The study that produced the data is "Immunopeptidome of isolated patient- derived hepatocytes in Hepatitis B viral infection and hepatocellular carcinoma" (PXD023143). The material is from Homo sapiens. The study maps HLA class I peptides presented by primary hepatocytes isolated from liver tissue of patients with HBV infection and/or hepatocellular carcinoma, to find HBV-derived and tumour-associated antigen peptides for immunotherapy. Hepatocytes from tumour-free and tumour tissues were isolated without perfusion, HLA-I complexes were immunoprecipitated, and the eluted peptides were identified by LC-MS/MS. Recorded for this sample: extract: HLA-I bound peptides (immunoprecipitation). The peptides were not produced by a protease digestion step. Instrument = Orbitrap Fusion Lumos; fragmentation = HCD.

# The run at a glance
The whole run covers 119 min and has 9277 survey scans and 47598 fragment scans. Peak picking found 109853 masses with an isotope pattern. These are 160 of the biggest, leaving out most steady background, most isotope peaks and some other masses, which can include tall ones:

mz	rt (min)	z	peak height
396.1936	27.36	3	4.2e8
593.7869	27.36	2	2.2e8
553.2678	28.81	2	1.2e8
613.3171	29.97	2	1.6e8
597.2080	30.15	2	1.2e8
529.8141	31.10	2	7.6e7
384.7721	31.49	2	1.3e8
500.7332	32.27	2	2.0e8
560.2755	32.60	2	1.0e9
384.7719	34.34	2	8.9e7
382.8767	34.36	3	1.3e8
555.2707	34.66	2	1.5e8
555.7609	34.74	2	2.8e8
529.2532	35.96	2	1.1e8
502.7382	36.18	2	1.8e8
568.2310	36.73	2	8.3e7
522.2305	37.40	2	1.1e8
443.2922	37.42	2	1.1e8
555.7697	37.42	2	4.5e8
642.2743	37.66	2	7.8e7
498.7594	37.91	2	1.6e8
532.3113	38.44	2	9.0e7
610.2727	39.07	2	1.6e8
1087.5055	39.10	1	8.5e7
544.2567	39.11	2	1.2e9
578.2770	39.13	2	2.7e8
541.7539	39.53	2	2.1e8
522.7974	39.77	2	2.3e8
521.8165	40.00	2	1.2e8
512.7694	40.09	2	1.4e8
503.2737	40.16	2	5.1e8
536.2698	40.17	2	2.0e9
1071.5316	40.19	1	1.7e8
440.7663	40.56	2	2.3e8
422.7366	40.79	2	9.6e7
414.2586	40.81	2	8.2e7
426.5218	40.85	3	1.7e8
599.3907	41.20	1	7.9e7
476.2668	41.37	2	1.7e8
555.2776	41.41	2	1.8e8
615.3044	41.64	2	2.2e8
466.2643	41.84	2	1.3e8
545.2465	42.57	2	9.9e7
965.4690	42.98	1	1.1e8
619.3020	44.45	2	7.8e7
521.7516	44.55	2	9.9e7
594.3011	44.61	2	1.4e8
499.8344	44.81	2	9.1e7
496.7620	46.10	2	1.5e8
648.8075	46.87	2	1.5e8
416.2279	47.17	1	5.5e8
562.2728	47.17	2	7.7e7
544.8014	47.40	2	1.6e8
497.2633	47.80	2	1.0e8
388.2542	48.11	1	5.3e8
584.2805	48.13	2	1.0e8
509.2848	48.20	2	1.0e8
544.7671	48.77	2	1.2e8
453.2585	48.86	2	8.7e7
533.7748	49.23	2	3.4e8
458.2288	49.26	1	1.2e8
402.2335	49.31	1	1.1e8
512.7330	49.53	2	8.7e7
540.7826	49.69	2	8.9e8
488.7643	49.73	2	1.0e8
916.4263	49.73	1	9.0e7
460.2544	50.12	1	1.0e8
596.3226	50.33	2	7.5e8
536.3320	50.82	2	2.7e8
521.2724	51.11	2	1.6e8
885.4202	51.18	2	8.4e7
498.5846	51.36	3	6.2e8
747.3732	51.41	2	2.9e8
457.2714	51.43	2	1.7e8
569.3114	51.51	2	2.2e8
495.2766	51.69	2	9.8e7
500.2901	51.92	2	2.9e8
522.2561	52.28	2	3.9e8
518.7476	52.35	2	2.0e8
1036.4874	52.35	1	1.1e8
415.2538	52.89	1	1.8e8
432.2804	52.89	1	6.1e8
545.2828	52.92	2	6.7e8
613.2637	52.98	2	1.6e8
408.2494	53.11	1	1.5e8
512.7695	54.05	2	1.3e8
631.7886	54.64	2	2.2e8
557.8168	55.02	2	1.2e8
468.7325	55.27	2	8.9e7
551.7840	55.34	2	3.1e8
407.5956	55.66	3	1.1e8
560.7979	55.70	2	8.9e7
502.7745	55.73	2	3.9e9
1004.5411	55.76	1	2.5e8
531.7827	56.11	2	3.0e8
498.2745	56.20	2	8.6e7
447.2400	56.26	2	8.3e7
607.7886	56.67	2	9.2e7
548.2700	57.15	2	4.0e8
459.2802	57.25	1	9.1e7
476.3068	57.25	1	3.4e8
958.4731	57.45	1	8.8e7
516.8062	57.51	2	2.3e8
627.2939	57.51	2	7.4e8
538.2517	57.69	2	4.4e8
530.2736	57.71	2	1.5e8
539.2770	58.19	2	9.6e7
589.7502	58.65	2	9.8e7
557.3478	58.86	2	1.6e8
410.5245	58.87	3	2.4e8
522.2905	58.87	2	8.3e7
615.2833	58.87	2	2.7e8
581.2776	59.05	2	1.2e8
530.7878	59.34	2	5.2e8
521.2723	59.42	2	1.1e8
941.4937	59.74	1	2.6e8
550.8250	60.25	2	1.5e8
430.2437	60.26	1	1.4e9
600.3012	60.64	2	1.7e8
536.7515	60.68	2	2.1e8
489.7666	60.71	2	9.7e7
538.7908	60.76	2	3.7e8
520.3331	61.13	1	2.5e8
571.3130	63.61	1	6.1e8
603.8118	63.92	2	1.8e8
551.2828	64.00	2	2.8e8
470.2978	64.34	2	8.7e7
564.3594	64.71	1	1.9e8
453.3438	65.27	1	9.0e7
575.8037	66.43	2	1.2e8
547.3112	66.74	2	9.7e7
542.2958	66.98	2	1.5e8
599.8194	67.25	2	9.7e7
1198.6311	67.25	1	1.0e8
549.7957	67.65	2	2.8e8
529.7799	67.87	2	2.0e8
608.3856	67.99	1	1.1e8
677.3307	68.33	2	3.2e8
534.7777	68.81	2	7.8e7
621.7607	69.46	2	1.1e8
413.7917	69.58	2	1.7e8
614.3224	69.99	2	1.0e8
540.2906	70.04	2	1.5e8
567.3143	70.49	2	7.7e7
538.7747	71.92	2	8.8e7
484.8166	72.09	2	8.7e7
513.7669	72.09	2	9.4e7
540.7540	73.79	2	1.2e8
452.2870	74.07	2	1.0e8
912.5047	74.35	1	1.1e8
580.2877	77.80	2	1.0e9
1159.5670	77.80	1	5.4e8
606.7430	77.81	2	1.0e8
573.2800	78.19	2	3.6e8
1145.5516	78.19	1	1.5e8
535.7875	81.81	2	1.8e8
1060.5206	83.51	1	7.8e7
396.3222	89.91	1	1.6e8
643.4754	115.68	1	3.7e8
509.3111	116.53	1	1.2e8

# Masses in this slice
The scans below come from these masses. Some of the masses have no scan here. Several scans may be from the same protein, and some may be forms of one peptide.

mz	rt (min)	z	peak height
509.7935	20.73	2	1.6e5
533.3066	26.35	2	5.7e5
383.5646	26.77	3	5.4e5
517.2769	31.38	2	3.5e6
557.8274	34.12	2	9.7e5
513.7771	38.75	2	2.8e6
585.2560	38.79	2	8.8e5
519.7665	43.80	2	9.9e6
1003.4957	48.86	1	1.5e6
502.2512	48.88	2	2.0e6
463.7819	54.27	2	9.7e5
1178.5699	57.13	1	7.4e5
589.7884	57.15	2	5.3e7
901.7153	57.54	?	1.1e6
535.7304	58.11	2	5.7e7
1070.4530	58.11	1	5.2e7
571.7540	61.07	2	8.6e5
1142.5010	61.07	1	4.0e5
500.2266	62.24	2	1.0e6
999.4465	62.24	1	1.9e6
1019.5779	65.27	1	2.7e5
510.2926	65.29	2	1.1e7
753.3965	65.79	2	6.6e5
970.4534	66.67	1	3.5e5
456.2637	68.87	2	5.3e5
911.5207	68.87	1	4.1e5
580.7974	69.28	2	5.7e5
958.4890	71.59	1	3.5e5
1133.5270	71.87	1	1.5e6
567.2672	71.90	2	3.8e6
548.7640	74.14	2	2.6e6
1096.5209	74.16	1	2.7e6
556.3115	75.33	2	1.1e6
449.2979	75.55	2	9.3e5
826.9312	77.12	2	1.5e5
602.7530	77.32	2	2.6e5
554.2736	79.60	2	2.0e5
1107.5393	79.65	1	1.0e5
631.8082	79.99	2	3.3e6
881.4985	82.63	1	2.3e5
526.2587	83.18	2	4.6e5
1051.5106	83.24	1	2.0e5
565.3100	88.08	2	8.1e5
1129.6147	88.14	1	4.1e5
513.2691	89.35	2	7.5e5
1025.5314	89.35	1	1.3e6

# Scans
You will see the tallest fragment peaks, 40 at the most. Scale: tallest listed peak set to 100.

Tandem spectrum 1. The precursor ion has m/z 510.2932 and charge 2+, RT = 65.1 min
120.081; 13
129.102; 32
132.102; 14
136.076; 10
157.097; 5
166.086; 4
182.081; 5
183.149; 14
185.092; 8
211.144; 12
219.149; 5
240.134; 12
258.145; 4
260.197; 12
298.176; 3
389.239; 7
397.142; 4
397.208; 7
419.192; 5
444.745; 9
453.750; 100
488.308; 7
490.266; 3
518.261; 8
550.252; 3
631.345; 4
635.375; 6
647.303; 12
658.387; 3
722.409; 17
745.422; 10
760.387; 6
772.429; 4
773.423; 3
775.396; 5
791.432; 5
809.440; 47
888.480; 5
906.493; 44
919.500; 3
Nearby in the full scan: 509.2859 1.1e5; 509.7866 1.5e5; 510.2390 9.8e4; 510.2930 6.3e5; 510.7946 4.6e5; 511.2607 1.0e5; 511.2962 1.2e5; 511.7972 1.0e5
Match: LPSSFVEKL
Confidence: very high
Close rivals: none
From: Serine/threonine-protein kinase SMG1 (SMG1, Q96Q15)
Annotation: 120.08 = Imm-F, 132.10 = y(1), 157.10 = int. PS-CO, 183.15 = a(2), 185.09 = int. PS, 211.14 = b(2), 240.13 = int. EK-H2O, 258.15 = int. EK, 260.20 = y(2), 298.18 = b(3), 389.24 = y(3), 419.19 = int. PSSF, 444.75 = b(8)(2+), 453.75 = y(8)(2+), 488.31 = y(4), 518.26 = int. PSSFV, 631.35 = b(6), 635.38 = y(5), 647.30 = int. PSSFVE, 722.41 = y(6), 760.39 = b(7), 791.43 = y(7)-H2O, 809.44 = y(7), 888.48 = b(8), 906.49 = y(8)

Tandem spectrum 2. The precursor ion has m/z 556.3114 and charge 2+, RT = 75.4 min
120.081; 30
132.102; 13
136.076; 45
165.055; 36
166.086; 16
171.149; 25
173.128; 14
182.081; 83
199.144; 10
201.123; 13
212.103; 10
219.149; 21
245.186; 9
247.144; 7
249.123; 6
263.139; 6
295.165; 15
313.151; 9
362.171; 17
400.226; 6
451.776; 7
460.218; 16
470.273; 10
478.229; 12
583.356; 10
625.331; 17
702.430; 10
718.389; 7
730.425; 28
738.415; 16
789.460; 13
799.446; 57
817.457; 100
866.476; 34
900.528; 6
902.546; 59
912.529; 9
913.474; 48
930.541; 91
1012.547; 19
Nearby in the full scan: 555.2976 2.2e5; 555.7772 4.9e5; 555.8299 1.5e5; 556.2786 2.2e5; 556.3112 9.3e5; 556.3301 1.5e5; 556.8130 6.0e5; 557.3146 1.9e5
Match: VVDRIFSLY
Confidence: very high
Close rivals: none
From: Serine/threonine-protein kinase SMG1 (SMG1, Q96Q15)
Annotation: 120.08 = Imm-F, 136.08 = Imm-Y, 171.15 = a(2), 173.13 = int. SL-CO, 182.08 = y(1), 199.14 = b(2), 201.12 = int. SL, 295.17 = y(2), 400.23 = b(7)-H2O(2+), 470.27 = b(4), 583.36 = b(5), 702.43 = a(6), 730.43 = b(6), 789.46 = a(7), 799.45 = b(7)-H2O, 817.46 = b(7), 902.55 = a(8), 912.53 = b(8)-H2O, 913.47 = y(7), 930.54 = b(8), 1012.55 = y(8)

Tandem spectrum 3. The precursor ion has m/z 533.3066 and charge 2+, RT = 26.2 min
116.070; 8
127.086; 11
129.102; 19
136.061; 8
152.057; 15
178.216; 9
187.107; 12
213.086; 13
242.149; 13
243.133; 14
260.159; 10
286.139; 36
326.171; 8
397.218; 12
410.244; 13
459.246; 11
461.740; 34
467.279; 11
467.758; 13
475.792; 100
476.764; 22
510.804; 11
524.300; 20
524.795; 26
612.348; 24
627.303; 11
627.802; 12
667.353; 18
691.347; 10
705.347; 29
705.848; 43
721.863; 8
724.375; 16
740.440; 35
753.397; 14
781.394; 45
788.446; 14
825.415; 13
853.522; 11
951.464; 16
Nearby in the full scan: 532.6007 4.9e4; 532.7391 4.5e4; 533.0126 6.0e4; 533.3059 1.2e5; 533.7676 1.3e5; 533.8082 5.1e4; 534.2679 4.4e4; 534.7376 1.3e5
Match: DPLKSKHQL
Confidence: very high
Close rivals: none
From: Calpain-7 (CAPN7, Q9Y6W3)
Annotation: 213.09 = b(2), 242.15 = y(2)-H2O, 243.13 = y(2)-NH3, 260.16 = y(2), 326.17 = b(3), 397.22 = y(3), 459.25 = b(8)-NH3(2+), 467.28 = y(8)-NH3(2+), 467.76 = b(8)(2+), 475.79 = y(8)(2+), 524.30 = prec-H2O(2+), 524.80 = prec-NH3(2+), 612.35 = y(5), 740.44 = y(6), 788.45 = b(7)-H2O, 853.52 = y(7)

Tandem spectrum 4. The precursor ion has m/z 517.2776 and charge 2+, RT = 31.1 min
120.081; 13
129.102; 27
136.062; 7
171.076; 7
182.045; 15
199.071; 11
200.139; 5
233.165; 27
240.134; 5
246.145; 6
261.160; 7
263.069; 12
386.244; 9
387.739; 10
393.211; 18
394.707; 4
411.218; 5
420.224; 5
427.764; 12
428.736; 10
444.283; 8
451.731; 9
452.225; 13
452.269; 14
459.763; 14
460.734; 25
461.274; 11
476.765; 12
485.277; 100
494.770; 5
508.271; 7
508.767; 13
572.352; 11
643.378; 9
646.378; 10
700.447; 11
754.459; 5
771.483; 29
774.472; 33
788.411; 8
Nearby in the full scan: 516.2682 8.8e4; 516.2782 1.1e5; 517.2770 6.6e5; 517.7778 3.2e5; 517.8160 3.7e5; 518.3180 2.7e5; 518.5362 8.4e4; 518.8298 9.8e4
Match: DM[+15.9949]AKRVANL
Confidence: very high
Close rivals: none
From: Nuclear pore complex protein Nup98-Nup96 (NUP98, P52948)
Annotation: 199.07 = b(2)-CH4SO, 246.15 = y(2), 263.07 = b(2), 386.24 = y(7)(2+), 394.71 = b(7)(2+), 427.76 = y(8)-CH4SO(2+), 451.73 = b(8)(2+), 459.76 = y(8)(2+), 485.28 = prec-CH4SO(2+), 508.27 = prec-H2O(2+), 508.77 = prec-NH3(2+), 572.35 = y(5), 700.45 = y(6), 754.46 = y(7)-NH3, 771.48 = y(7), 788.41 = b(7)

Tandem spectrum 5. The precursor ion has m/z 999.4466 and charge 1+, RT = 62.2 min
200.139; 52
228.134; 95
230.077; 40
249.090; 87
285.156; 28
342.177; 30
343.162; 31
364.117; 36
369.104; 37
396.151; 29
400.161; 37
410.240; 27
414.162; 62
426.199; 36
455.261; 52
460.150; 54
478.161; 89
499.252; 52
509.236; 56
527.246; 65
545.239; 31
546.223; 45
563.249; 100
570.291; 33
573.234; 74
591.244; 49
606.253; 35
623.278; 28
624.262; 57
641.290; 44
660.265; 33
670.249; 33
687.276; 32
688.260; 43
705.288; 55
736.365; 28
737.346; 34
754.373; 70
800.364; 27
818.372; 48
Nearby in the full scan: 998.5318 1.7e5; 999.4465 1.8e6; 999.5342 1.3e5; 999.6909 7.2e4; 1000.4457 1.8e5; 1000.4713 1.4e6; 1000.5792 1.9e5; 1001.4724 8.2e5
Match: M[+15.9949]TDGGLNLY
Confidence: very high
Close rivals: none
From: Neuron navigator 3 (NAV3, Q8IVL0)
Annotation: 228.13 = int. GGL, 230.08 = int. DGG, 249.09 = b(2), 285.16 = int. GLN, 342.18 = int. GGLN, 343.16 = int. DGGL, 364.12 = b(3), 414.16 = b(5)-CH4SO, 460.15 = b(5)-H2O, 478.16 = b(5), 527.25 = b(6)-CH4SO, 563.25 = a(6), 573.23 = b(6)-H2O, 591.24 = b(6), 641.29 = b(7)-CH4SO, 687.28 = b(7)-H2O, 688.26 = b(7)-NH3, 705.29 = b(7), 754.37 = b(8)-CH4SO, 800.36 = b(8)-H2O, 818.37 = b(8)

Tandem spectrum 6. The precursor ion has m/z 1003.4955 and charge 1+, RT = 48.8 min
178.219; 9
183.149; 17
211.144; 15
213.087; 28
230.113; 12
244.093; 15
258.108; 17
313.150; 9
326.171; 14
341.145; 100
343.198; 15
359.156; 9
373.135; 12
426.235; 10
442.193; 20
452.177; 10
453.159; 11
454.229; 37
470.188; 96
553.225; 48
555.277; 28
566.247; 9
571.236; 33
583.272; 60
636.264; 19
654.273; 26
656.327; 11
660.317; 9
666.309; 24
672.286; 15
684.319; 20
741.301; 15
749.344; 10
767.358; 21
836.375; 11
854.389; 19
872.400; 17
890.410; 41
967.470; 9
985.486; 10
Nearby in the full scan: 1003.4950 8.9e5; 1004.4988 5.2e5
Match: IPDQETTSL
Confidence: very high
Close rivals: none
From: Histone-lysine N-methyltransferase 2A (KMT2A, Q03164)
Annotation: 183.15 = a(2), 211.14 = b(2), 326.17 = b(3), 341.15 = int. PDQ, 359.16 = int. QET, 373.14 = int. DQE, 426.24 = a(4), 454.23 = b(4), 470.19 = int. PDQE, 555.28 = a(5), 566.25 = b(5)-NH3, 571.24 = int. PDQET, 583.27 = b(5), 656.33 = a(6), 660.32 = y(6)-H2O, 666.31 = b(6)-H2O, 672.29 = int. PDQETT, 684.32 = b(6), 767.36 = b(7)-H2O, 854.39 = b(8)-H2O, 872.40 = b(8), 890.41 = y(8), 985.49 = prec-H2O

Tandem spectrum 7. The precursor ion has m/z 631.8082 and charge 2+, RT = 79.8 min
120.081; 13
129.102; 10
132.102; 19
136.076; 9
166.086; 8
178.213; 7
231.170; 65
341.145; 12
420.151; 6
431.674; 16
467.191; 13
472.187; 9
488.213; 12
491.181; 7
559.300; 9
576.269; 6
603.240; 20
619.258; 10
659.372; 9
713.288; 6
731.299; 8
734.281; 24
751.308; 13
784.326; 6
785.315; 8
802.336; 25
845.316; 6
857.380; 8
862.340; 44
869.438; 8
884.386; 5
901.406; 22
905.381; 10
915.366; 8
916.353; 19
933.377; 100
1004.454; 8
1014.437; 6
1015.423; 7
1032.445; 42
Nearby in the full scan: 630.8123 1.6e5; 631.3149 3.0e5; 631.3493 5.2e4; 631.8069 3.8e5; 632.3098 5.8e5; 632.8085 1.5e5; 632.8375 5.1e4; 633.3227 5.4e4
Match: MPDQFDQAVVL
Confidence: high
Close rivals: none
From: Unconventional myosin-X (MYO10, Q9HD67)
Annotation: 120.08 = Imm-F, 132.10 = y(1), 231.17 = y(2), 341.15 = int. PDQ, 472.19 = b(4), 488.21 = int. PDQF, 603.24 = int. PDQFD, 619.26 = b(5), 731.30 = int. PDQFDQ, 734.28 = b(6), 845.32 = b(7)-NH3, 862.34 = b(7), 905.38 = a(8), 915.37 = b(8)-H2O, 916.35 = b(8)-NH3, 933.38 = b(8), 1004.45 = a(9), 1014.44 = b(9)-H2O, 1015.42 = b(9)-NH3, 1032.45 = b(9)

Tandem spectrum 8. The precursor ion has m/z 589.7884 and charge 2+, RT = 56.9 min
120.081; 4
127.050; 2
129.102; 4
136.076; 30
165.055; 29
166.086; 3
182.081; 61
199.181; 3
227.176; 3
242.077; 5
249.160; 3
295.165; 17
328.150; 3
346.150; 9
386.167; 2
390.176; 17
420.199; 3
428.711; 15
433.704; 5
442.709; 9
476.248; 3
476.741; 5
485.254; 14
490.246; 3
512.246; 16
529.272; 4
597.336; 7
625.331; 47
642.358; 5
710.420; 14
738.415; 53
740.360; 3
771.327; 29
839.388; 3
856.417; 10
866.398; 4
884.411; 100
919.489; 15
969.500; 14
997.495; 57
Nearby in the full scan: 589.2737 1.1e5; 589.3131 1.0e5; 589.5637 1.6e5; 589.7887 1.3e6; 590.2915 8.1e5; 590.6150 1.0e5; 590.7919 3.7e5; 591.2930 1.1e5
Match: GSDPREELLY
Confidence: high
Close rivals: none
From: Cadherin-5 (CDH5, P33151)
Annotation: 127.05 = b(2)-H2O, 136.08 = Imm-Y, 182.08 = y(1), 199.18 = int. LL-CO, 227.18 = int. LL, 242.08 = b(3)-H2O, 295.17 = y(2), 386.17 = b(7)(2+), 433.70 = b(8)-H2O(2+), 442.71 = b(8)(2+), 490.25 = b(9)-H2O(2+), 512.25 = int. PREE, 625.33 = int. PREEL, 738.42 = int. PREELL, 771.33 = b(7), 856.42 = a(8), 866.40 = b(8)-H2O, 884.41 = b(8), 919.49 = y(7), 969.50 = a(9), 997.50 = b(9)

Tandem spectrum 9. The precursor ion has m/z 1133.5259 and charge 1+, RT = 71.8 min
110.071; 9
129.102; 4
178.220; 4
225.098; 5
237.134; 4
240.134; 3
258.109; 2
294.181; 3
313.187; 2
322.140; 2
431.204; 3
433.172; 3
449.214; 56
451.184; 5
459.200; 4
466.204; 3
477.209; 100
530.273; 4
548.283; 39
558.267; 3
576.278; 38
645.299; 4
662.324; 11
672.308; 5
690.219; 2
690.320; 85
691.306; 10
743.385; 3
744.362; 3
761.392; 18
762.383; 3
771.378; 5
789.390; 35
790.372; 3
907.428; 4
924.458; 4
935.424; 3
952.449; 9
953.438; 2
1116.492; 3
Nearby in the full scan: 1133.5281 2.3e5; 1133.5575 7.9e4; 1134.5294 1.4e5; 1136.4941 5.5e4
Match: [-17.0265]-QLDHVNVYY
Confidence: very high
Close rivals: none
From: Ras-associated and pleckstrin homology domains-containing protein 1 (RAPH1, Q70E73)
Annotation: 110.07 = Imm-H, 237.13 = int. HV, 313.19 = int. VNV, 449.21 = a(4), 459.20 = b(4)-H2O, 466.20 = int. DHVN, 477.21 = b(4), 548.28 = a(5), 576.28 = b(5), 662.32 = a(6), 672.31 = b(6)-H2O, 690.32 = b(6), 761.39 = a(7), 771.38 = b(7)-H2O, 789.39 = b(7), 924.46 = a(8), 935.42 = b(8)-NH3, 952.45 = b(8), 1116.49 = prec-NH3

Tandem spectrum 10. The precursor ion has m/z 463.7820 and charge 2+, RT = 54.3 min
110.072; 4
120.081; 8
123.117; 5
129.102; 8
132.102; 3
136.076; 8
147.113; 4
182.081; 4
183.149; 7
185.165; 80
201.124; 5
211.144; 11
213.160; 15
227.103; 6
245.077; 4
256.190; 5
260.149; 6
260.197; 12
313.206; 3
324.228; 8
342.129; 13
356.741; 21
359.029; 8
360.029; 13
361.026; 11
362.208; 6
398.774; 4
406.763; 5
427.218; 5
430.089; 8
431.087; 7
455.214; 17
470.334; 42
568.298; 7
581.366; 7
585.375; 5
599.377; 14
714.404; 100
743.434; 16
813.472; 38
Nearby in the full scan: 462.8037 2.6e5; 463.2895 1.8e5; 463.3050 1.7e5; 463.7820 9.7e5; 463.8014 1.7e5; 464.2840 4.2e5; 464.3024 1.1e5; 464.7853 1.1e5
Match: LVDEPLLK
Confidence: very high
Close rivals: none
From: Triokinase/FMN cyclase (TKFC, Q3LXA3)
Annotation: 129.10 = y(1)-H2O, 147.11 = y(1), 183.15 = int. PL-CO, 185.17 = a(2), 211.14 = int. PL, 213.16 = b(2), 227.10 = int. EP, 245.08 = int. DE, 260.20 = y(2), 324.23 = int. PLL, 342.13 = int. DEP, 455.21 = int. DEPL, 470.33 = y(4), 581.37 = y(5)-H2O, 599.38 = y(5), 714.40 = y(6), 813.47 = y(7)

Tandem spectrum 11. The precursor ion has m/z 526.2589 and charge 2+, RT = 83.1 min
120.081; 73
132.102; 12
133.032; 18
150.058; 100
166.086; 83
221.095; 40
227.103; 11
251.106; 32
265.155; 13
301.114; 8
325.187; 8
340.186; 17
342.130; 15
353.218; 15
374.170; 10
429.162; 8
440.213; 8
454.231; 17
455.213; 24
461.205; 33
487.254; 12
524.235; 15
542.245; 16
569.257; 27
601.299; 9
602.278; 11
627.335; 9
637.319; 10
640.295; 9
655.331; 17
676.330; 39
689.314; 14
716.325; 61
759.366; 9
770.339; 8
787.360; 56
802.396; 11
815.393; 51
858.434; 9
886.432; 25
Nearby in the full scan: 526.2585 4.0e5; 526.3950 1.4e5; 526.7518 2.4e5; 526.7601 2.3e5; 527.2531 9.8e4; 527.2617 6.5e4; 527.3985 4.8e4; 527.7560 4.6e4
Match: FPEIDGQVF
Confidence: very high
Close rivals: none
From: ATP-binding cassette sub-family F member 3 (ABCF3, Q9NUQ8)
Annotation: 120.08 = Imm-F, 166.09 = y(1), 265.16 = y(2), 301.11 = int. DGQ, 340.19 = int. PEI, 374.17 = b(3), 455.21 = int. PEID, 487.25 = b(4), 602.28 = b(5), 640.30 = int. PEIDGQ, 759.37 = a(7), 770.34 = b(7)-NH3, 787.36 = b(7), 858.43 = a(8), 886.43 = b(8)

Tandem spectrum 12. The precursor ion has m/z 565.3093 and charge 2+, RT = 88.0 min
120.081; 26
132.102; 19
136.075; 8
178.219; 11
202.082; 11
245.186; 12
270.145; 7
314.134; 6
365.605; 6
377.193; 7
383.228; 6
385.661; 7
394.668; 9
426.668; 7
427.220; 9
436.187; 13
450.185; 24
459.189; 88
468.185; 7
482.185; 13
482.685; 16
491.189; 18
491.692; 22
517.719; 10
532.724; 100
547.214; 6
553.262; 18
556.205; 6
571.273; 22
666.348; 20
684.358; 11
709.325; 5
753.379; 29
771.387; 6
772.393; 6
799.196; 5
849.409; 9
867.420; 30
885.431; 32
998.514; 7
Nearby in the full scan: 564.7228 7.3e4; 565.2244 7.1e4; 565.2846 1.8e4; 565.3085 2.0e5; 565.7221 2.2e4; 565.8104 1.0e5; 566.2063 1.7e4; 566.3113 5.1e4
Match: TPDIGSISNLL
Confidence: very high
Close rivals: none
From: Histone-lysine N-methyltransferase 2A (KMT2A, Q03164)
Annotation: 132.10 = y(1), 245.19 = y(2), 314.13 = b(3), 427.22 = b(4), 553.26 = b(6)-H2O, 571.27 = b(6), 666.35 = b(7)-H2O, 684.36 = b(7), 753.38 = b(8)-H2O, 771.39 = b(8), 772.39 = b(8) iso1, 867.42 = b(9)-H2O, 885.43 = b(9), 998.51 = b(10)

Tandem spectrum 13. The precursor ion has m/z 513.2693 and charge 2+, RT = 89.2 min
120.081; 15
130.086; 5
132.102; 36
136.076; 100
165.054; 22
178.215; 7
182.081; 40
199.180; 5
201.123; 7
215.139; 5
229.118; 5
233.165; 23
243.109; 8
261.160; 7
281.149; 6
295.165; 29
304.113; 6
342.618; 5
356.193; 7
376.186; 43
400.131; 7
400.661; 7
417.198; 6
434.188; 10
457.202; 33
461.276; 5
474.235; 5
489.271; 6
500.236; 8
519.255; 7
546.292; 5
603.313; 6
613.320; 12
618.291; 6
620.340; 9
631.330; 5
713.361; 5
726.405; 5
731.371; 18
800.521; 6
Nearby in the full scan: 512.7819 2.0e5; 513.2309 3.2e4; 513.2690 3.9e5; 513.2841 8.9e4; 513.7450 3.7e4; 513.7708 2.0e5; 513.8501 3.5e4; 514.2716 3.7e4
Match: LFDLGGQYL
Confidence: high
Close rivals: none
From: Poly(U)-binding-splicing factor PUF60 (PUF60, Q9UHX1)
Annotation: 120.08 = Imm-F, 132.10 = y(1), 136.08 = Imm-Y, 201.12 = int. DL-CO, 229.12 = int. DL, 233.17 = a(2), 243.11 = int. GGQ, 261.16 = b(2), 295.17 = y(2), 356.19 = int. LGGQ, 376.19 = b(3), 461.28 = a(4), 489.27 = b(4), 546.29 = b(5), 603.31 = b(6), 713.36 = b(7)-H2O, 731.37 = b(7)

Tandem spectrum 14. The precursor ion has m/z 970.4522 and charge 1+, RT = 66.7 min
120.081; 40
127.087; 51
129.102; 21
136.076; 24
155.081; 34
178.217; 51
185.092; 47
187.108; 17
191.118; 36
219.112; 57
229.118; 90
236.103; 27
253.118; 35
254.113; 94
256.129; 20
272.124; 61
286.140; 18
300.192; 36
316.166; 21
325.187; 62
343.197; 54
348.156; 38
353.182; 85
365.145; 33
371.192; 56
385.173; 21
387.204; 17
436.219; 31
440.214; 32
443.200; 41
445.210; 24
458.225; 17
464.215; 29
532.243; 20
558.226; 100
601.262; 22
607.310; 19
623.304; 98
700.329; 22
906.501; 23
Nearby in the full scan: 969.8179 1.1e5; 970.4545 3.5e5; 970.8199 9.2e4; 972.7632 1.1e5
Match: FAEPSSVSF
Confidence: very high
Close rivals: none
From: Histone-lysine N-methyltransferase 2A (KMT2A, Q03164)
Annotation: 120.08 = Imm-F, 191.12 = a(2), 219.11 = b(2), 253.12 = y(2), 254.11 = int. PSS-H2O, 272.12 = int. PSS, 348.16 = b(3), 371.19 = int. PSSV, 385.17 = int. AEPS, 445.21 = b(4), 458.23 = int. PSSVS, 532.24 = b(5), 601.26 = b(6)-H2O, 623.30 = y(6), 700.33 = b(7)-H2O

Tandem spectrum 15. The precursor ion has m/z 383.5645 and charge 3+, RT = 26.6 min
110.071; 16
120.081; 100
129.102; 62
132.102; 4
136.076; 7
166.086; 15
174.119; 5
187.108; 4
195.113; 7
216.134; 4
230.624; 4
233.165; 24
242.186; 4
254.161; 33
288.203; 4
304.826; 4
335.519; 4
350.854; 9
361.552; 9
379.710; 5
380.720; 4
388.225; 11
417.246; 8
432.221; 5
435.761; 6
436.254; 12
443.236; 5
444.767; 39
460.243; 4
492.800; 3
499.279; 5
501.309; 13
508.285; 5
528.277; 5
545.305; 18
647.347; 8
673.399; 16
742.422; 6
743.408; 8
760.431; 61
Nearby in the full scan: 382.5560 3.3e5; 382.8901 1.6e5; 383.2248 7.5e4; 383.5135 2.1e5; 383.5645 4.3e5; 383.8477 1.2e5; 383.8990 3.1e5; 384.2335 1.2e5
Match: FIKSKQERL
Confidence: very high
Close rivals: none
From: ATP-binding cassette sub-family F member 3 (ABCF3, Q9NUQ8)
Annotation: 120.08 = Imm-F, 132.10 = y(1), 216.13 = int. KS, 233.17 = a(2), 242.19 = int. IK, 288.20 = y(2), 380.72 = y(6)(2+), 417.25 = y(3), 435.76 = y(7)-H2O(2+), 436.25 = y(7)-NH3(2+), 444.77 = y(7)(2+), 492.80 = y(8)-NH3(2+), 501.31 = y(8)(2+), 528.28 = y(4)-NH3, 545.31 = y(4), 673.40 = y(5), 742.42 = y(6)-H2O, 743.41 = y(6)-NH3, 760.43 = y(6)

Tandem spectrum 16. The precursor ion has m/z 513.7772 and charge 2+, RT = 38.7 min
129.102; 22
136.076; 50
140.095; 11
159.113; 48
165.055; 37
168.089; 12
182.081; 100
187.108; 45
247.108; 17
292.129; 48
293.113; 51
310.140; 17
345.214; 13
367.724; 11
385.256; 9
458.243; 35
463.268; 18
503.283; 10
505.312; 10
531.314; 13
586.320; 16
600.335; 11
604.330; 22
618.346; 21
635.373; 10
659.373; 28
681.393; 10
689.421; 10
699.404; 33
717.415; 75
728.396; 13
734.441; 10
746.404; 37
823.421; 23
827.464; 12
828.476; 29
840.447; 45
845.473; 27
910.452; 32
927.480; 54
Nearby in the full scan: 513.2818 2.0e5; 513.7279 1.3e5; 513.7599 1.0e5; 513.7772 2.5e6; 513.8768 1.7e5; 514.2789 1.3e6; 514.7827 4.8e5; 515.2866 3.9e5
Match: VSSKTTLQY
Confidence: very high
Close rivals: none
From: Neuron navigator 3 (NAV3, Q8IVL0)
Annotation: 136.08 = Imm-Y, 159.11 = a(2), 182.08 = y(1), 187.11 = b(2), 292.13 = y(2)-H2O, 293.11 = y(2)-NH3, 310.14 = y(2), 503.28 = b(5), 586.32 = b(6)-H2O, 604.33 = b(6), 689.42 = a(7), 699.40 = b(7)-H2O, 717.42 = b(7), 823.42 = y(7)-NH3, 827.46 = b(8)-H2O, 840.45 = y(7), 845.47 = b(8), 910.45 = y(8)-NH3, 927.48 = y(8)

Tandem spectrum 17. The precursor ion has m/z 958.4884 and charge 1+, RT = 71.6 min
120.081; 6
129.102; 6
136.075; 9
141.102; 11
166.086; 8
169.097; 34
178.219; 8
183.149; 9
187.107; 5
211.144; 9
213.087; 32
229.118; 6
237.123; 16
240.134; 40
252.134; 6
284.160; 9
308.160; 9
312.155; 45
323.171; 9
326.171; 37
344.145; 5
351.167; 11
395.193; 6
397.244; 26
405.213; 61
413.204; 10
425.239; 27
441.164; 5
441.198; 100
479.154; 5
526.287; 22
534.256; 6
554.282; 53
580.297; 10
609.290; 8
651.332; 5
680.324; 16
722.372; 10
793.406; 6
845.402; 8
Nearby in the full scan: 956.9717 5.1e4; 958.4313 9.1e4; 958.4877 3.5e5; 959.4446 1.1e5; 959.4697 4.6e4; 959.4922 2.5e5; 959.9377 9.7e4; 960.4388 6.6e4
Match: LPDVEPAAF
Confidence: low
Close rivals: IPDVEPAAF [low]
From: BTB/POZ domain-containing protein 6 (BTBD6, Q96KE9) (or a close relative)
Annotation (best match): 120.08 = Imm-F, 166.09 = y(1), 183.15 = a(2), 211.14 = b(2), 237.12 = y(2), 240.13 = int. PAA, 308.16 = y(3), 312.16 = int. PDV, 326.17 = b(3), 344.15 = int. DVE, 397.24 = a(4), 405.21 = y(4), 425.24 = b(4), 441.20 = int. PDVE, 526.29 = a(5), 534.26 = y(5), 554.28 = b(5), 609.29 = int. PDVEPA, 651.33 = b(6), 722.37 = b(7), 793.41 = b(8), 845.40 = y(8)

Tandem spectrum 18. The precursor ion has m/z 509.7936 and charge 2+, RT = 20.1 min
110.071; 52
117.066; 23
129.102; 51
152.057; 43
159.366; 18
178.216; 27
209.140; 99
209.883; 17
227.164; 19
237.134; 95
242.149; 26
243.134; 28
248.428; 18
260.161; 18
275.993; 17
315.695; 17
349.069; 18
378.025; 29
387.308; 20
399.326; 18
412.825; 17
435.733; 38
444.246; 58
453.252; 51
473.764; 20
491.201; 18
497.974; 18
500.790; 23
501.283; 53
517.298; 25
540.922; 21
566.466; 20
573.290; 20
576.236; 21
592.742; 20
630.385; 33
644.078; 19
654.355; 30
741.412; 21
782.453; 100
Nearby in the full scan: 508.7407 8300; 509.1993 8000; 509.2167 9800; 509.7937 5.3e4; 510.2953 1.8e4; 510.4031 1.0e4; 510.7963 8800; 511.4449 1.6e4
Match: HVKHKEQI
Confidence: very high
Close rivals: none
From: Aquaporin-3 (AQP3, Q92482)
Annotation: 110.07 = Imm-H, 209.14 = a(2), 237.13 = b(2), 242.15 = y(2)-H2O, 243.13 = y(2)-NH3, 260.16 = y(2), 315.70 = b(5)(2+), 435.73 = b(7)-NH3(2+), 444.25 = b(7)(2+), 500.79 = prec-H2O(2+), 501.28 = prec-NH3(2+), 517.30 = y(4), 630.39 = b(5), 654.36 = y(5), 741.41 = b(6)-H2O, 782.45 = y(6)

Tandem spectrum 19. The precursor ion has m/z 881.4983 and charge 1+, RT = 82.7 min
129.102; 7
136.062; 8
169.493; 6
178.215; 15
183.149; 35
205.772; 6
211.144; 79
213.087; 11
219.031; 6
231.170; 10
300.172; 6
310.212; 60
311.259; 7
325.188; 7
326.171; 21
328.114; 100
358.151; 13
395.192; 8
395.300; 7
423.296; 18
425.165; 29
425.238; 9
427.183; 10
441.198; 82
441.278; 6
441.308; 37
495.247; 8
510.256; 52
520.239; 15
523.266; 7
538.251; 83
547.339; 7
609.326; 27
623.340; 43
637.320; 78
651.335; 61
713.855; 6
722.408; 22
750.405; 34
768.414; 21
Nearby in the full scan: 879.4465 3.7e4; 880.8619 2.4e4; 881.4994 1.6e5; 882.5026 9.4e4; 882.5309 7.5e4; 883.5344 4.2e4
Match: IPDDPLVL
Confidence: very high
Close rivals: none
From: Carboxylesterase 4A (CES4A, Q5XG92)
Annotation: 183.15 = a(2), 211.14 = b(2), 213.09 = int. PD, 231.17 = y(2), 310.21 = int. PLV, 326.17 = b(3), 328.11 = int. PDD, 423.30 = y(4)-H2O, 425.17 = int. PDDP, 425.24 = int. DPLV, 441.20 = b(4), 441.31 = y(4), 510.26 = a(5), 520.24 = b(5)-H2O, 538.25 = b(5), 623.34 = a(6), 637.32 = int. PDDPLV, 651.34 = b(6), 722.41 = a(7), 750.41 = b(7), 768.41 = y(7)

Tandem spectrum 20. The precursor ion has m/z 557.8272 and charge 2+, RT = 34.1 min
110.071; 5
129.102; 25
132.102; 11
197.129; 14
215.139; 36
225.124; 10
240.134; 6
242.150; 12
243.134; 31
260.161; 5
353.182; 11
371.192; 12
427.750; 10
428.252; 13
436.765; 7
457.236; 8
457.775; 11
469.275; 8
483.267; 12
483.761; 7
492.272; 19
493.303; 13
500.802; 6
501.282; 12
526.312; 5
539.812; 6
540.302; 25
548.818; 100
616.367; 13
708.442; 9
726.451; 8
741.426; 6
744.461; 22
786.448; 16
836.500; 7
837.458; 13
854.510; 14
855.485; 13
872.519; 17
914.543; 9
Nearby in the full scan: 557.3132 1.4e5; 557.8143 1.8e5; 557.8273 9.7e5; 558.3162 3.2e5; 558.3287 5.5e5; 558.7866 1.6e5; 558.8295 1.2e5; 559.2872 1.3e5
Match: ELQKKVQEL
Confidence: very high
Close rivals: none
From: Cyclic AMP-responsive element-binding protein 3-like protein 4 (CREB3L4, Q8TEY5)
Annotation: 132.10 = y(1), 215.14 = a(2), 225.12 = b(2)-H2O, 242.15 = int. LQ, 243.13 = b(2), 353.18 = b(3)-H2O, 371.19 = b(3), 428.25 = y(7)-NH3(2+), 436.77 = y(7)(2+), 483.76 = b(8)-NH3(2+), 493.30 = y(8)(2+), 548.82 = prec-H2O(2+), 616.37 = y(5), 708.44 = b(6)-H2O, 726.45 = b(6), 744.46 = y(6), 836.50 = b(7)-H2O, 854.51 = b(7), 855.49 = y(7)-NH3, 872.52 = y(7)

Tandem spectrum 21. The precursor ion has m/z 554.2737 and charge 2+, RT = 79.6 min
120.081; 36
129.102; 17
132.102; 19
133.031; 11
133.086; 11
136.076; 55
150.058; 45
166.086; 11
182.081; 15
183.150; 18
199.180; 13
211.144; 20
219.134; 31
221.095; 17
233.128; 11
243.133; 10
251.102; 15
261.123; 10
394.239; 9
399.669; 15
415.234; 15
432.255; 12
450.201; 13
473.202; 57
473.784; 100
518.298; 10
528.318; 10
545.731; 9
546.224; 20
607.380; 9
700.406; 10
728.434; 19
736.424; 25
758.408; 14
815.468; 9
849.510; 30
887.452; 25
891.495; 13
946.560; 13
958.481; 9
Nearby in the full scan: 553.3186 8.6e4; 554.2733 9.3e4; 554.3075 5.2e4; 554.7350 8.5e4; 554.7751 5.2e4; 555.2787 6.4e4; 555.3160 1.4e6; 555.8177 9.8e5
Match: IPFGITEEAM
Confidence: very high
Close rivals: none
From: Splicing factor U2AF 65 kDa subunit (U2AF2, P26368)
Annotation: 120.08 = Imm-F, 150.06 = y(1), 183.15 = a(2), 211.14 = b(2), 221.10 = y(2), 415.23 = b(4), 528.32 = b(5), 758.41 = b(7), 887.45 = b(8), 958.48 = b(9)

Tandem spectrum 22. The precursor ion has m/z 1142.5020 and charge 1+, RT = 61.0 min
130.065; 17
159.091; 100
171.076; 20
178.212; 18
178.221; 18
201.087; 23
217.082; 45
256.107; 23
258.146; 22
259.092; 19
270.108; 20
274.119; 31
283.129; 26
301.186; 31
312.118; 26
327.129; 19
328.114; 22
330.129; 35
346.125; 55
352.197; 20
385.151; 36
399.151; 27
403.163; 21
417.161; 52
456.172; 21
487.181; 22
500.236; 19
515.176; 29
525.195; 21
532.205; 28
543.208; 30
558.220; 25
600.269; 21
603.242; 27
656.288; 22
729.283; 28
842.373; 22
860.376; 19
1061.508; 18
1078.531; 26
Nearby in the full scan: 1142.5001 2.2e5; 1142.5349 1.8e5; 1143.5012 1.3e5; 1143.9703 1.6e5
Match: WSEEASGITY
Confidence: very high
Close rivals: none
From: Interleukin-6 receptor subunit beta (IL6ST, P40189)
Annotation: 159.09 = Imm-W, 258.15 = int. SGI, 274.12 = b(2), 283.13 = y(2), 312.12 = int. EEA-H2O, 328.11 = int. SEE-H2O, 330.13 = int. EEA, 346.13 = int. SEE, 403.16 = b(3), 417.16 = int. SEEA, 532.21 = b(4), 603.24 = b(5), 729.28 = b(7)-H2O, 842.37 = b(8)-H2O, 860.38 = b(8)

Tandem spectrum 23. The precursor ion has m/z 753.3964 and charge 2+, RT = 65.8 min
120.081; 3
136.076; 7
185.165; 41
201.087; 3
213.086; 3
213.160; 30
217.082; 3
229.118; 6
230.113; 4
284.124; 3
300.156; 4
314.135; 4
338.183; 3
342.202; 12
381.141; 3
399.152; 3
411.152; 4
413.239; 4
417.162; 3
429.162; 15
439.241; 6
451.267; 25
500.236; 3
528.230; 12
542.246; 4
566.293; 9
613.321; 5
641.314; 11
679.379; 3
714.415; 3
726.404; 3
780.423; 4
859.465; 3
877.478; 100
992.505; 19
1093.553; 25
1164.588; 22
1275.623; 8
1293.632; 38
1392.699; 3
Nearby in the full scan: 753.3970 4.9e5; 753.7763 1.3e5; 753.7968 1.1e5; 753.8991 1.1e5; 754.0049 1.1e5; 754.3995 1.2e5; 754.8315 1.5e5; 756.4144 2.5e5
Match: IVEATDPTIDLRY
Confidence: very high
Close rivals: none
From: Cadherin-5 (CDH5, P33151)
Annotation: 136.08 = Imm-Y, 185.17 = a(2), 201.09 = int. EA, 213.09 = int. DP, 213.16 = b(2), 217.08 = int. TD, 229.12 = int. VE, 300.16 = int. VEA, 314.14 = int. TDP, 338.18 = y(2), 342.20 = b(3), 413.24 = b(4), 417.16 = int. EATD, 439.24 = y(7)(2+), 451.27 = y(3), 566.29 = y(4), 679.38 = y(5), 780.42 = y(6), 859.47 = y(7)-H2O, 877.48 = y(7), 992.51 = y(8), 1093.55 = y(9), 1164.59 = y(10), 1275.62 = y(11)-H2O, 1293.63 = y(11), 1392.70 = y(12)

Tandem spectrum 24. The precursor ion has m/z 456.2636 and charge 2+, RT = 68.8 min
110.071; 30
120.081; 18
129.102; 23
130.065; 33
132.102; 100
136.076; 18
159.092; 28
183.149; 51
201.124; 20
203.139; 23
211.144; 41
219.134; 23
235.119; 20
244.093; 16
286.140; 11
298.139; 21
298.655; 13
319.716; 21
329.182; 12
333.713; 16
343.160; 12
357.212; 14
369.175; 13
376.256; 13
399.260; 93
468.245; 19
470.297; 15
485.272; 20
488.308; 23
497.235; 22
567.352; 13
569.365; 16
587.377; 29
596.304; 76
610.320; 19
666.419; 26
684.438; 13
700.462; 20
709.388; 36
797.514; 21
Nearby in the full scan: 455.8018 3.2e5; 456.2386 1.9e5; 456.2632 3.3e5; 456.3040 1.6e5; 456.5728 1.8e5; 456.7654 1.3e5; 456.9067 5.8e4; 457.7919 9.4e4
Match: VPEAAQLAL
Confidence: very high
Close rivals: none
From: Poly(U)-binding-splicing factor PUF60 (PUF60, Q9UHX1)
Annotation: 132.10 = y(1), 203.14 = y(2), 298.14 = int. PEA, 369.18 = int. PEAA, 468.25 = b(5), 497.24 = int. PEAAQ, 596.30 = b(6), 610.32 = int. PEAAQL, 709.39 = b(7)

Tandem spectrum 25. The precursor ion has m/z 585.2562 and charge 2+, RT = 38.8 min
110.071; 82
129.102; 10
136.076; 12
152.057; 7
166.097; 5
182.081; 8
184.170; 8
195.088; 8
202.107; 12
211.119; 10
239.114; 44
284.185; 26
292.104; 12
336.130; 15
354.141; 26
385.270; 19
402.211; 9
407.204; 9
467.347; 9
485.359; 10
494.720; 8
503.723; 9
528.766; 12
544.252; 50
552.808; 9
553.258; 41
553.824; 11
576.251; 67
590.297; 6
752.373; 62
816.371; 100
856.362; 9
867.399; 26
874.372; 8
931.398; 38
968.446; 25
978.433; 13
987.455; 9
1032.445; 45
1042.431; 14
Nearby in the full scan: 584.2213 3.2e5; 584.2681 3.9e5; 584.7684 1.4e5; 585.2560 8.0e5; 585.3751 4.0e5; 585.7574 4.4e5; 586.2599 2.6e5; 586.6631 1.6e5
Match: HTDPSRFM[+15.9949]Y
Confidence: very high
Close rivals: none
From: Neuron navigator 3 (NAV3, Q8IVL0)
Annotation: 110.07 = Imm-H, 136.08 = Imm-Y, 182.08 = y(1), 211.12 = a(2), 239.11 = b(2), 336.13 = b(3)-H2O, 354.14 = b(3), 494.72 = b(8)(2+), 553.26 = prec-CH4SO(2+), 576.25 = prec-H2O(2+), 752.37 = y(6)-CH4SO, 816.37 = y(6), 867.40 = y(7)-CH4SO, 931.40 = y(7), 968.45 = y(8)-CH4SO, 1032.45 = y(8)

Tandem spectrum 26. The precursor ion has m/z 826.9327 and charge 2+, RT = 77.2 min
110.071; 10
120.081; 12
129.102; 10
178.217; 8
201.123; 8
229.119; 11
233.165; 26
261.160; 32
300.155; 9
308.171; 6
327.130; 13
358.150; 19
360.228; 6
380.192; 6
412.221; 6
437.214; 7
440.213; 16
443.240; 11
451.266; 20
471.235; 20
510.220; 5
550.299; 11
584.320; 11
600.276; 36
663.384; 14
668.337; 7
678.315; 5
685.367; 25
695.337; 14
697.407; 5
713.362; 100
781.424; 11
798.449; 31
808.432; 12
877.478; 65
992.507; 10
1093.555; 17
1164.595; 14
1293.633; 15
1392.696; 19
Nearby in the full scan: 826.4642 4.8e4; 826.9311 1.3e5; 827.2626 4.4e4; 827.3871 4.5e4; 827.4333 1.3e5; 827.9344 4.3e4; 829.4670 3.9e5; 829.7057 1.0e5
Compared with scan 23, this peptide measures about 147.07 Da heavier. The peaks in common include that scan's y(3), y(7), y(8), y(9), y(10), y(11) and y(12). Shifted by that mass: scan 23's b(2) to 360.23 (b(3) here).
Match: FIVEATDPTIDLRY
Confidence: very high
Close rivals: none
From: Cadherin-5 (CDH5, P33151)
Annotation: 120.08 = Imm-F, 233.17 = a(2), 261.16 = b(2), 300.16 = int. VEA, 360.23 = b(3), 451.27 = y(3), 877.48 = y(7), 992.51 = y(8), 1093.56 = y(9), 1164.60 = y(10), 1293.63 = y(11), 1392.70 = y(12)

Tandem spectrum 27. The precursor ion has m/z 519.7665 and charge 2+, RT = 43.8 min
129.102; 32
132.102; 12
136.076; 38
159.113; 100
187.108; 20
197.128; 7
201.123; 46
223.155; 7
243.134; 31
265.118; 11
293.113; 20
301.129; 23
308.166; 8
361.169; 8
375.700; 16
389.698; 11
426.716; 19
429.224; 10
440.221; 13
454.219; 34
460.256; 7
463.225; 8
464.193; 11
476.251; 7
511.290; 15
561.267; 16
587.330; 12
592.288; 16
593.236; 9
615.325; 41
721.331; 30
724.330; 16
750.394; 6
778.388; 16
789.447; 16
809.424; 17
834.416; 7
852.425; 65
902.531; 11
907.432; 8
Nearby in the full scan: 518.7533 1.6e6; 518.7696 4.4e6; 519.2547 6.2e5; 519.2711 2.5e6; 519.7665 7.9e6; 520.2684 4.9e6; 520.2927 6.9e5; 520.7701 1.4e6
Match: SVKYHYEL
Confidence: very high
Close rivals: none
From: ATP-dependent RNA helicase DDX18 (DDX18, Q9NVP1)
Annotation: 132.10 = y(1), 136.08 = Imm-Y, 159.11 = a(2), 187.11 = b(2), 243.13 = y(2)-H2O, 265.12 = int. YE-CO, 293.11 = int. YE, 301.13 = int. YH, 308.17 = b(5)(2+), 389.70 = b(6)(2+), 426.72 = y(6)(2+), 429.22 = int. KYH, 454.22 = b(7)(2+), 460.26 = b(4)-H2O, 464.19 = int. YHY, 476.25 = y(7)(2+), 561.27 = y(4), 587.33 = a(5), 592.29 = int. KYHY, 593.24 = int. YHYE, 615.33 = b(5), 724.33 = y(5), 750.39 = a(6), 778.39 = b(6), 834.42 = y(6)-H2O, 852.43 = y(6), 907.43 = b(7)

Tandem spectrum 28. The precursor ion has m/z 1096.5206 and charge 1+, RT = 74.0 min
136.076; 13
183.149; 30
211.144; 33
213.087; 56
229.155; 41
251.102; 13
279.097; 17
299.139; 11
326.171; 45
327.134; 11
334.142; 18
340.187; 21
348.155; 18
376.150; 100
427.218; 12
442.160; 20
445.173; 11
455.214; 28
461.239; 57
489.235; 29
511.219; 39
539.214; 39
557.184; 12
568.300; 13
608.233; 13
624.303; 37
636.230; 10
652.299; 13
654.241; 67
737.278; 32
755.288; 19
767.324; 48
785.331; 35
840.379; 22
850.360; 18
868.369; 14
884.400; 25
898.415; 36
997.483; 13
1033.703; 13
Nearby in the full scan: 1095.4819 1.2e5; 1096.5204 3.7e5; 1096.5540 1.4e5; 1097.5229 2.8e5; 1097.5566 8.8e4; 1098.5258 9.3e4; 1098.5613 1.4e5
Match: LPDYYDTPL
Confidence: very high
Close rivals: none
From: PH domain leucine-rich repeat-containing protein phosphatase 1 (PHLPP1, O60346)
Annotation: 136.08 = Imm-Y, 183.15 = a(2), 211.14 = b(2), 229.16 = y(2), 326.17 = b(3), 376.15 = int. PDY, 427.22 = y(4)-H2O, 442.16 = int. DYY, 461.24 = a(4), 489.24 = b(4), 539.21 = int. PDYY, 557.18 = int. DYYD, 624.30 = a(5), 652.30 = b(5), 654.24 = int. PDYYD, 755.29 = int. PDYYDT, 767.32 = b(6), 840.38 = a(7), 850.36 = b(7)-H2O, 868.37 = b(7)

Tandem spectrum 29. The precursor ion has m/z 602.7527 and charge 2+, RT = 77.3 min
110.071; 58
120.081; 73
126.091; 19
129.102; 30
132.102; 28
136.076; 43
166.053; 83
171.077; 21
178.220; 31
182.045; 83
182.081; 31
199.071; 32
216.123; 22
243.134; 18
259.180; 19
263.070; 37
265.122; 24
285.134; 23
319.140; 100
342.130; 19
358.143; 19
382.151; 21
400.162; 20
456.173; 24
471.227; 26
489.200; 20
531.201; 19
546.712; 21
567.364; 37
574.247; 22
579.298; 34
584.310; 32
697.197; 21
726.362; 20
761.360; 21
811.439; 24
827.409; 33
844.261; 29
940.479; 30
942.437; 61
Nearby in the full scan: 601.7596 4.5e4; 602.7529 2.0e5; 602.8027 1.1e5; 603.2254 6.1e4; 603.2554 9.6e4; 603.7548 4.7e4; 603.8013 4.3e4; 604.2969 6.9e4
Match: DM[+15.9949]DTFFLHY
Confidence: very high
Close rivals: none
From: Transient receptor potential cation channel subfamily A member 1 (TRPA1, O75762)
Annotation: 110.07 = Imm-H, 120.08 = Imm-F, 136.08 = Imm-Y, 182.08 = y(1), 199.07 = b(2)-CH4SO, 263.07 = b(2), 319.14 = y(2), 579.30 = y(4), 726.36 = y(5), 827.41 = y(6), 942.44 = y(7)

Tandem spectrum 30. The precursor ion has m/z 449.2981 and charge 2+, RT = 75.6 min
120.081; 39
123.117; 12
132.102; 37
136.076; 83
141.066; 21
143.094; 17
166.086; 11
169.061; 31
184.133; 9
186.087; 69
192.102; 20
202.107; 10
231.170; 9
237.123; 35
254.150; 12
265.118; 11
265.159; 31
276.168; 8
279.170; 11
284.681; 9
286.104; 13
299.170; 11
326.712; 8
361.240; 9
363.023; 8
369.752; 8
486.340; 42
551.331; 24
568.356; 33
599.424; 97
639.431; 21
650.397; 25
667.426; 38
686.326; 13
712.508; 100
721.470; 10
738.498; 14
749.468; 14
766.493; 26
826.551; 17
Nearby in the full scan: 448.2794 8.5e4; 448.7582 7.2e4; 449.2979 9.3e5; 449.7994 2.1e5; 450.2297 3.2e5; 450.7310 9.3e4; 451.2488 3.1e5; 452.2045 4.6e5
Match: ANLLRVVL
Confidence: very high
Close rivals: none
From: Nuclear pore complex protein Nup98-Nup96 (NUP98, P52948)
Annotation: 132.10 = y(1), 169.06 = b(2)-NH3, 186.09 = b(2), 231.17 = y(2), 276.17 = b(5)-NH3(2+), 284.68 = b(5)(2+), 299.17 = b(3), 486.34 = y(4), 551.33 = b(5)-NH3, 568.36 = b(5), 599.42 = y(5), 639.43 = a(6), 650.40 = b(6)-NH3, 667.43 = b(6), 712.51 = y(6), 738.50 = a(7), 749.47 = b(7)-NH3, 766.49 = b(7), 826.55 = y(7)

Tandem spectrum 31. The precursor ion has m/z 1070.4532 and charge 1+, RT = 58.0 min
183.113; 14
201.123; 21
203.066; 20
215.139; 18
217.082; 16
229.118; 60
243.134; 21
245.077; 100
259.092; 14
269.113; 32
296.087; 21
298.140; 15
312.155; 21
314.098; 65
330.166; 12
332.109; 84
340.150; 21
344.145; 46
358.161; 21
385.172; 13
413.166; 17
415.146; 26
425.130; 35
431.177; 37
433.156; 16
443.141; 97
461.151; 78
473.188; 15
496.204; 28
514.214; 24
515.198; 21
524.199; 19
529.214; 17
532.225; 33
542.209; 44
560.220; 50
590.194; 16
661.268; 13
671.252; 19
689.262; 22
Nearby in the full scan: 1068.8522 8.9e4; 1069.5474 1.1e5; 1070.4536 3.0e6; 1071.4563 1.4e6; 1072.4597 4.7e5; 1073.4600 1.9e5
Match: ESDEVELSY
Confidence: very high
Close rivals: none
From: Heterogeneous nuclear ribonucleoprotein U (HNRNPU, Q00839)
Annotation: 217.08 = b(2), 269.11 = y(2), 312.16 = int. ELS-H2O, 330.17 = int. ELS, 332.11 = b(3), 340.15 = int. EVE-H2O, 344.15 = int. DEV, 358.16 = int. EVE, 431.18 = int. SDEV, 433.16 = a(4), 443.14 = b(4)-H2O, 461.15 = b(4), 473.19 = int. DEVE, 532.23 = a(5), 542.21 = b(5)-H2O, 560.22 = b(5), 661.27 = a(6), 671.25 = b(6)-H2O, 689.26 = b(6)

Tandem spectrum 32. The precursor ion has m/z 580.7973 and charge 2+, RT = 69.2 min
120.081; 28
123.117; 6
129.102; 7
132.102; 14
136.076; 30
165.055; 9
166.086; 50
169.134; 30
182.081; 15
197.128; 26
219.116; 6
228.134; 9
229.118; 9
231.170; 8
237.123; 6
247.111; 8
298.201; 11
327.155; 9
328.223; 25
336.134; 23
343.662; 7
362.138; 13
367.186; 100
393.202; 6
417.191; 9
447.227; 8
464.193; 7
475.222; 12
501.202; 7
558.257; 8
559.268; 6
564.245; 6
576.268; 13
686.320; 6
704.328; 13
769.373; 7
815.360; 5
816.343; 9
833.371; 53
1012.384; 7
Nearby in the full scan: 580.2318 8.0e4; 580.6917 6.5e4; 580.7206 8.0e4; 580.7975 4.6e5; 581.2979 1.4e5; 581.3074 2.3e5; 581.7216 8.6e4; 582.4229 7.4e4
Match: M[+15.9949]VDITQEPVL
Confidence: very high
Close rivals: none
From: Nuclear pore complex protein Nup98-Nup96 (NUP98, P52948)
Annotation: 132.10 = y(1), 219.12 = a(2), 231.17 = y(2), 247.11 = b(2), 328.22 = y(3), 362.14 = b(3), 447.23 = a(4), 475.22 = b(4), 558.26 = b(5)-H2O, 576.27 = b(5), 686.32 = b(6)-H2O, 704.33 = b(6), 769.37 = b(7)-CH4SO, 815.36 = b(7)-H2O, 816.34 = b(7)-NH3, 833.37 = b(7)

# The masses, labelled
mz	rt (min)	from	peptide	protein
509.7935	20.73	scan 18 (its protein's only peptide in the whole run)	HVKHKEQI	AQP3 (rests on one peptide)
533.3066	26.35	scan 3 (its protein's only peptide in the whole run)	DPLKSKHQL	CAPN7 (rests on one peptide)
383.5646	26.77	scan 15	FIKSKQERL	ABCF3
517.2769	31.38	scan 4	DM[+15.9949]AKRVANL	NUP98
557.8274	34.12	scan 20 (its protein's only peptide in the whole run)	ELQKKVQEL	CREB3L4 (rests on one peptide)
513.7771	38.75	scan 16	VSSKTTLQY	NAV3
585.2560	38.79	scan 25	HTDPSRFM[+15.9949]Y	NAV3
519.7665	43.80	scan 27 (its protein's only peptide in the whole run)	SVKYHYEL	DDX18 (rests on one peptide)
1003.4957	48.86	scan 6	IPDQETTSL	KMT2A
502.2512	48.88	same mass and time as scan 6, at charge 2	IPDQETTSL	KMT2A
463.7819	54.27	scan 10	LVDEPLLK	TKFC
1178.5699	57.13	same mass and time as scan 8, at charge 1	GSDPREELLY	CDH5
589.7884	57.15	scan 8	GSDPREELLY	CDH5
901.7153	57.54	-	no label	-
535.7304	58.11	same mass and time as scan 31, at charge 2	ESDEVELSY	HNRNPU
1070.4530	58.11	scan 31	ESDEVELSY	HNRNPU
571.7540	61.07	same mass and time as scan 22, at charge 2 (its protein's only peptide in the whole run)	WSEEASGITY	IL6ST (rests on one peptide)
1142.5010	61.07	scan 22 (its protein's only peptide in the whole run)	WSEEASGITY	IL6ST (rests on one peptide)
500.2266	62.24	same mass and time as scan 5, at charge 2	M[+15.9949]TDGGLNLY	NAV3
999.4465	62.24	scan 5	M[+15.9949]TDGGLNLY	NAV3
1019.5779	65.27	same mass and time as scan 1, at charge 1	LPSSFVEKL	SMG1
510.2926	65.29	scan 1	LPSSFVEKL	SMG1
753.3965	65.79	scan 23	IVEATDPTIDLRY	CDH5
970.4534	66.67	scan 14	FAEPSSVSF	KMT2A
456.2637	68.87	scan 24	VPEAAQLAL	PUF60
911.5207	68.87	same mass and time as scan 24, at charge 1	VPEAAQLAL	PUF60
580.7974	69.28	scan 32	M[+15.9949]VDITQEPVL	NUP98
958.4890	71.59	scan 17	LPDVEPAAF (I or L uncertain)	BTBD6 (or a close relative)
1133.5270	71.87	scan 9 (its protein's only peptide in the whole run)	[-17.0265]-QLDHVNVYY	RAPH1 (rests on one peptide)
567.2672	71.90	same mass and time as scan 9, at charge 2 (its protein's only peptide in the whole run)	[-17.0265]-QLDHVNVYY	RAPH1 (rests on one peptide)
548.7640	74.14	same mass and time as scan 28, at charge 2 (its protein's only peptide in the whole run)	LPDYYDTPL	PHLPP1 (rests on one peptide)
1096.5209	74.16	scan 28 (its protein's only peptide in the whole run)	LPDYYDTPL	PHLPP1 (rests on one peptide)
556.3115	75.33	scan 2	VVDRIFSLY	SMG1
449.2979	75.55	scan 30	ANLLRVVL	NUP98
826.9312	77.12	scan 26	FIVEATDPTIDLRY	CDH5
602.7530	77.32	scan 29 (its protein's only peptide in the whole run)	DM[+15.9949]DTFFLHY	TRPA1 (rests on one peptide)
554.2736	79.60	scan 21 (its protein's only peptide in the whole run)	IPFGITEEAM	U2AF2 (rests on one peptide)
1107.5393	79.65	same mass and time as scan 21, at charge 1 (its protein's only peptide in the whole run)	IPFGITEEAM	U2AF2 (rests on one peptide)
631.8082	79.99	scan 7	MPDQFDQAVVL	MYO10
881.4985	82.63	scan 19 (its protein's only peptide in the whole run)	IPDDPLVL	CES4A (rests on one peptide)
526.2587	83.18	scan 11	FPEIDGQVF	ABCF3
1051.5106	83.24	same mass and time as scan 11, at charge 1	FPEIDGQVF	ABCF3
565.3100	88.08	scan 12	TPDIGSISNLL	KMT2A
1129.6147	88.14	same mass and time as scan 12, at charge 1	TPDIGSISNLL	KMT2A
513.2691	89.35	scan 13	LFDLGGQYL	PUF60
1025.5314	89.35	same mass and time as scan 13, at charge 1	LFDLGGQYL	PUF60

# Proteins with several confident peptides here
- Scans 1 and 2: 2 peptides of Serine/threonine-protein kinase SMG1 (SMG1, Q96Q15). These scans cover residues 515-523 and 1736-1744 of its 3661 residues.
- Scans 4, 30 and 32: 3 peptides of Nuclear pore complex protein Nup98-Nup96 (NUP98, P52948). These scans cover residues 950-959 and 1746-1759 of its 1817 residues.
- Scans 5, 16 and 25: 3 peptides of Neuron navigator 3 (NAV3, Q8IVL0). These scans cover residues 773-781, 841-849 and 1127-1135 of its 2385 residues.
- Scans 6, 12 and 14: 3 peptides of Histone-lysine N-methyltransferase 2A (KMT2A, Q03164). These scans cover residues 2351-2359, 3372-3382 and 3569-3577 of its 3969 residues.
- Scans 8, 23 and 26: 3 peptides of Cadherin-5 (CDH5, P33151). These scans cover residues 335-348 and 775-784 of its 784 residues.
- Scans 11 and 15: 2 peptides of ATP-binding cassette sub-family F member 3 (ABCF3, Q9NUQ8). These scans cover residues 12-20 and 412-420 of its 709 residues.
- Scans 13 and 24: 2 peptides of Poly(U)-binding-splicing factor PUF60 (PUF60, Q9UHX1). These scans cover residues 179-187 and 289-297 of its 559 residues.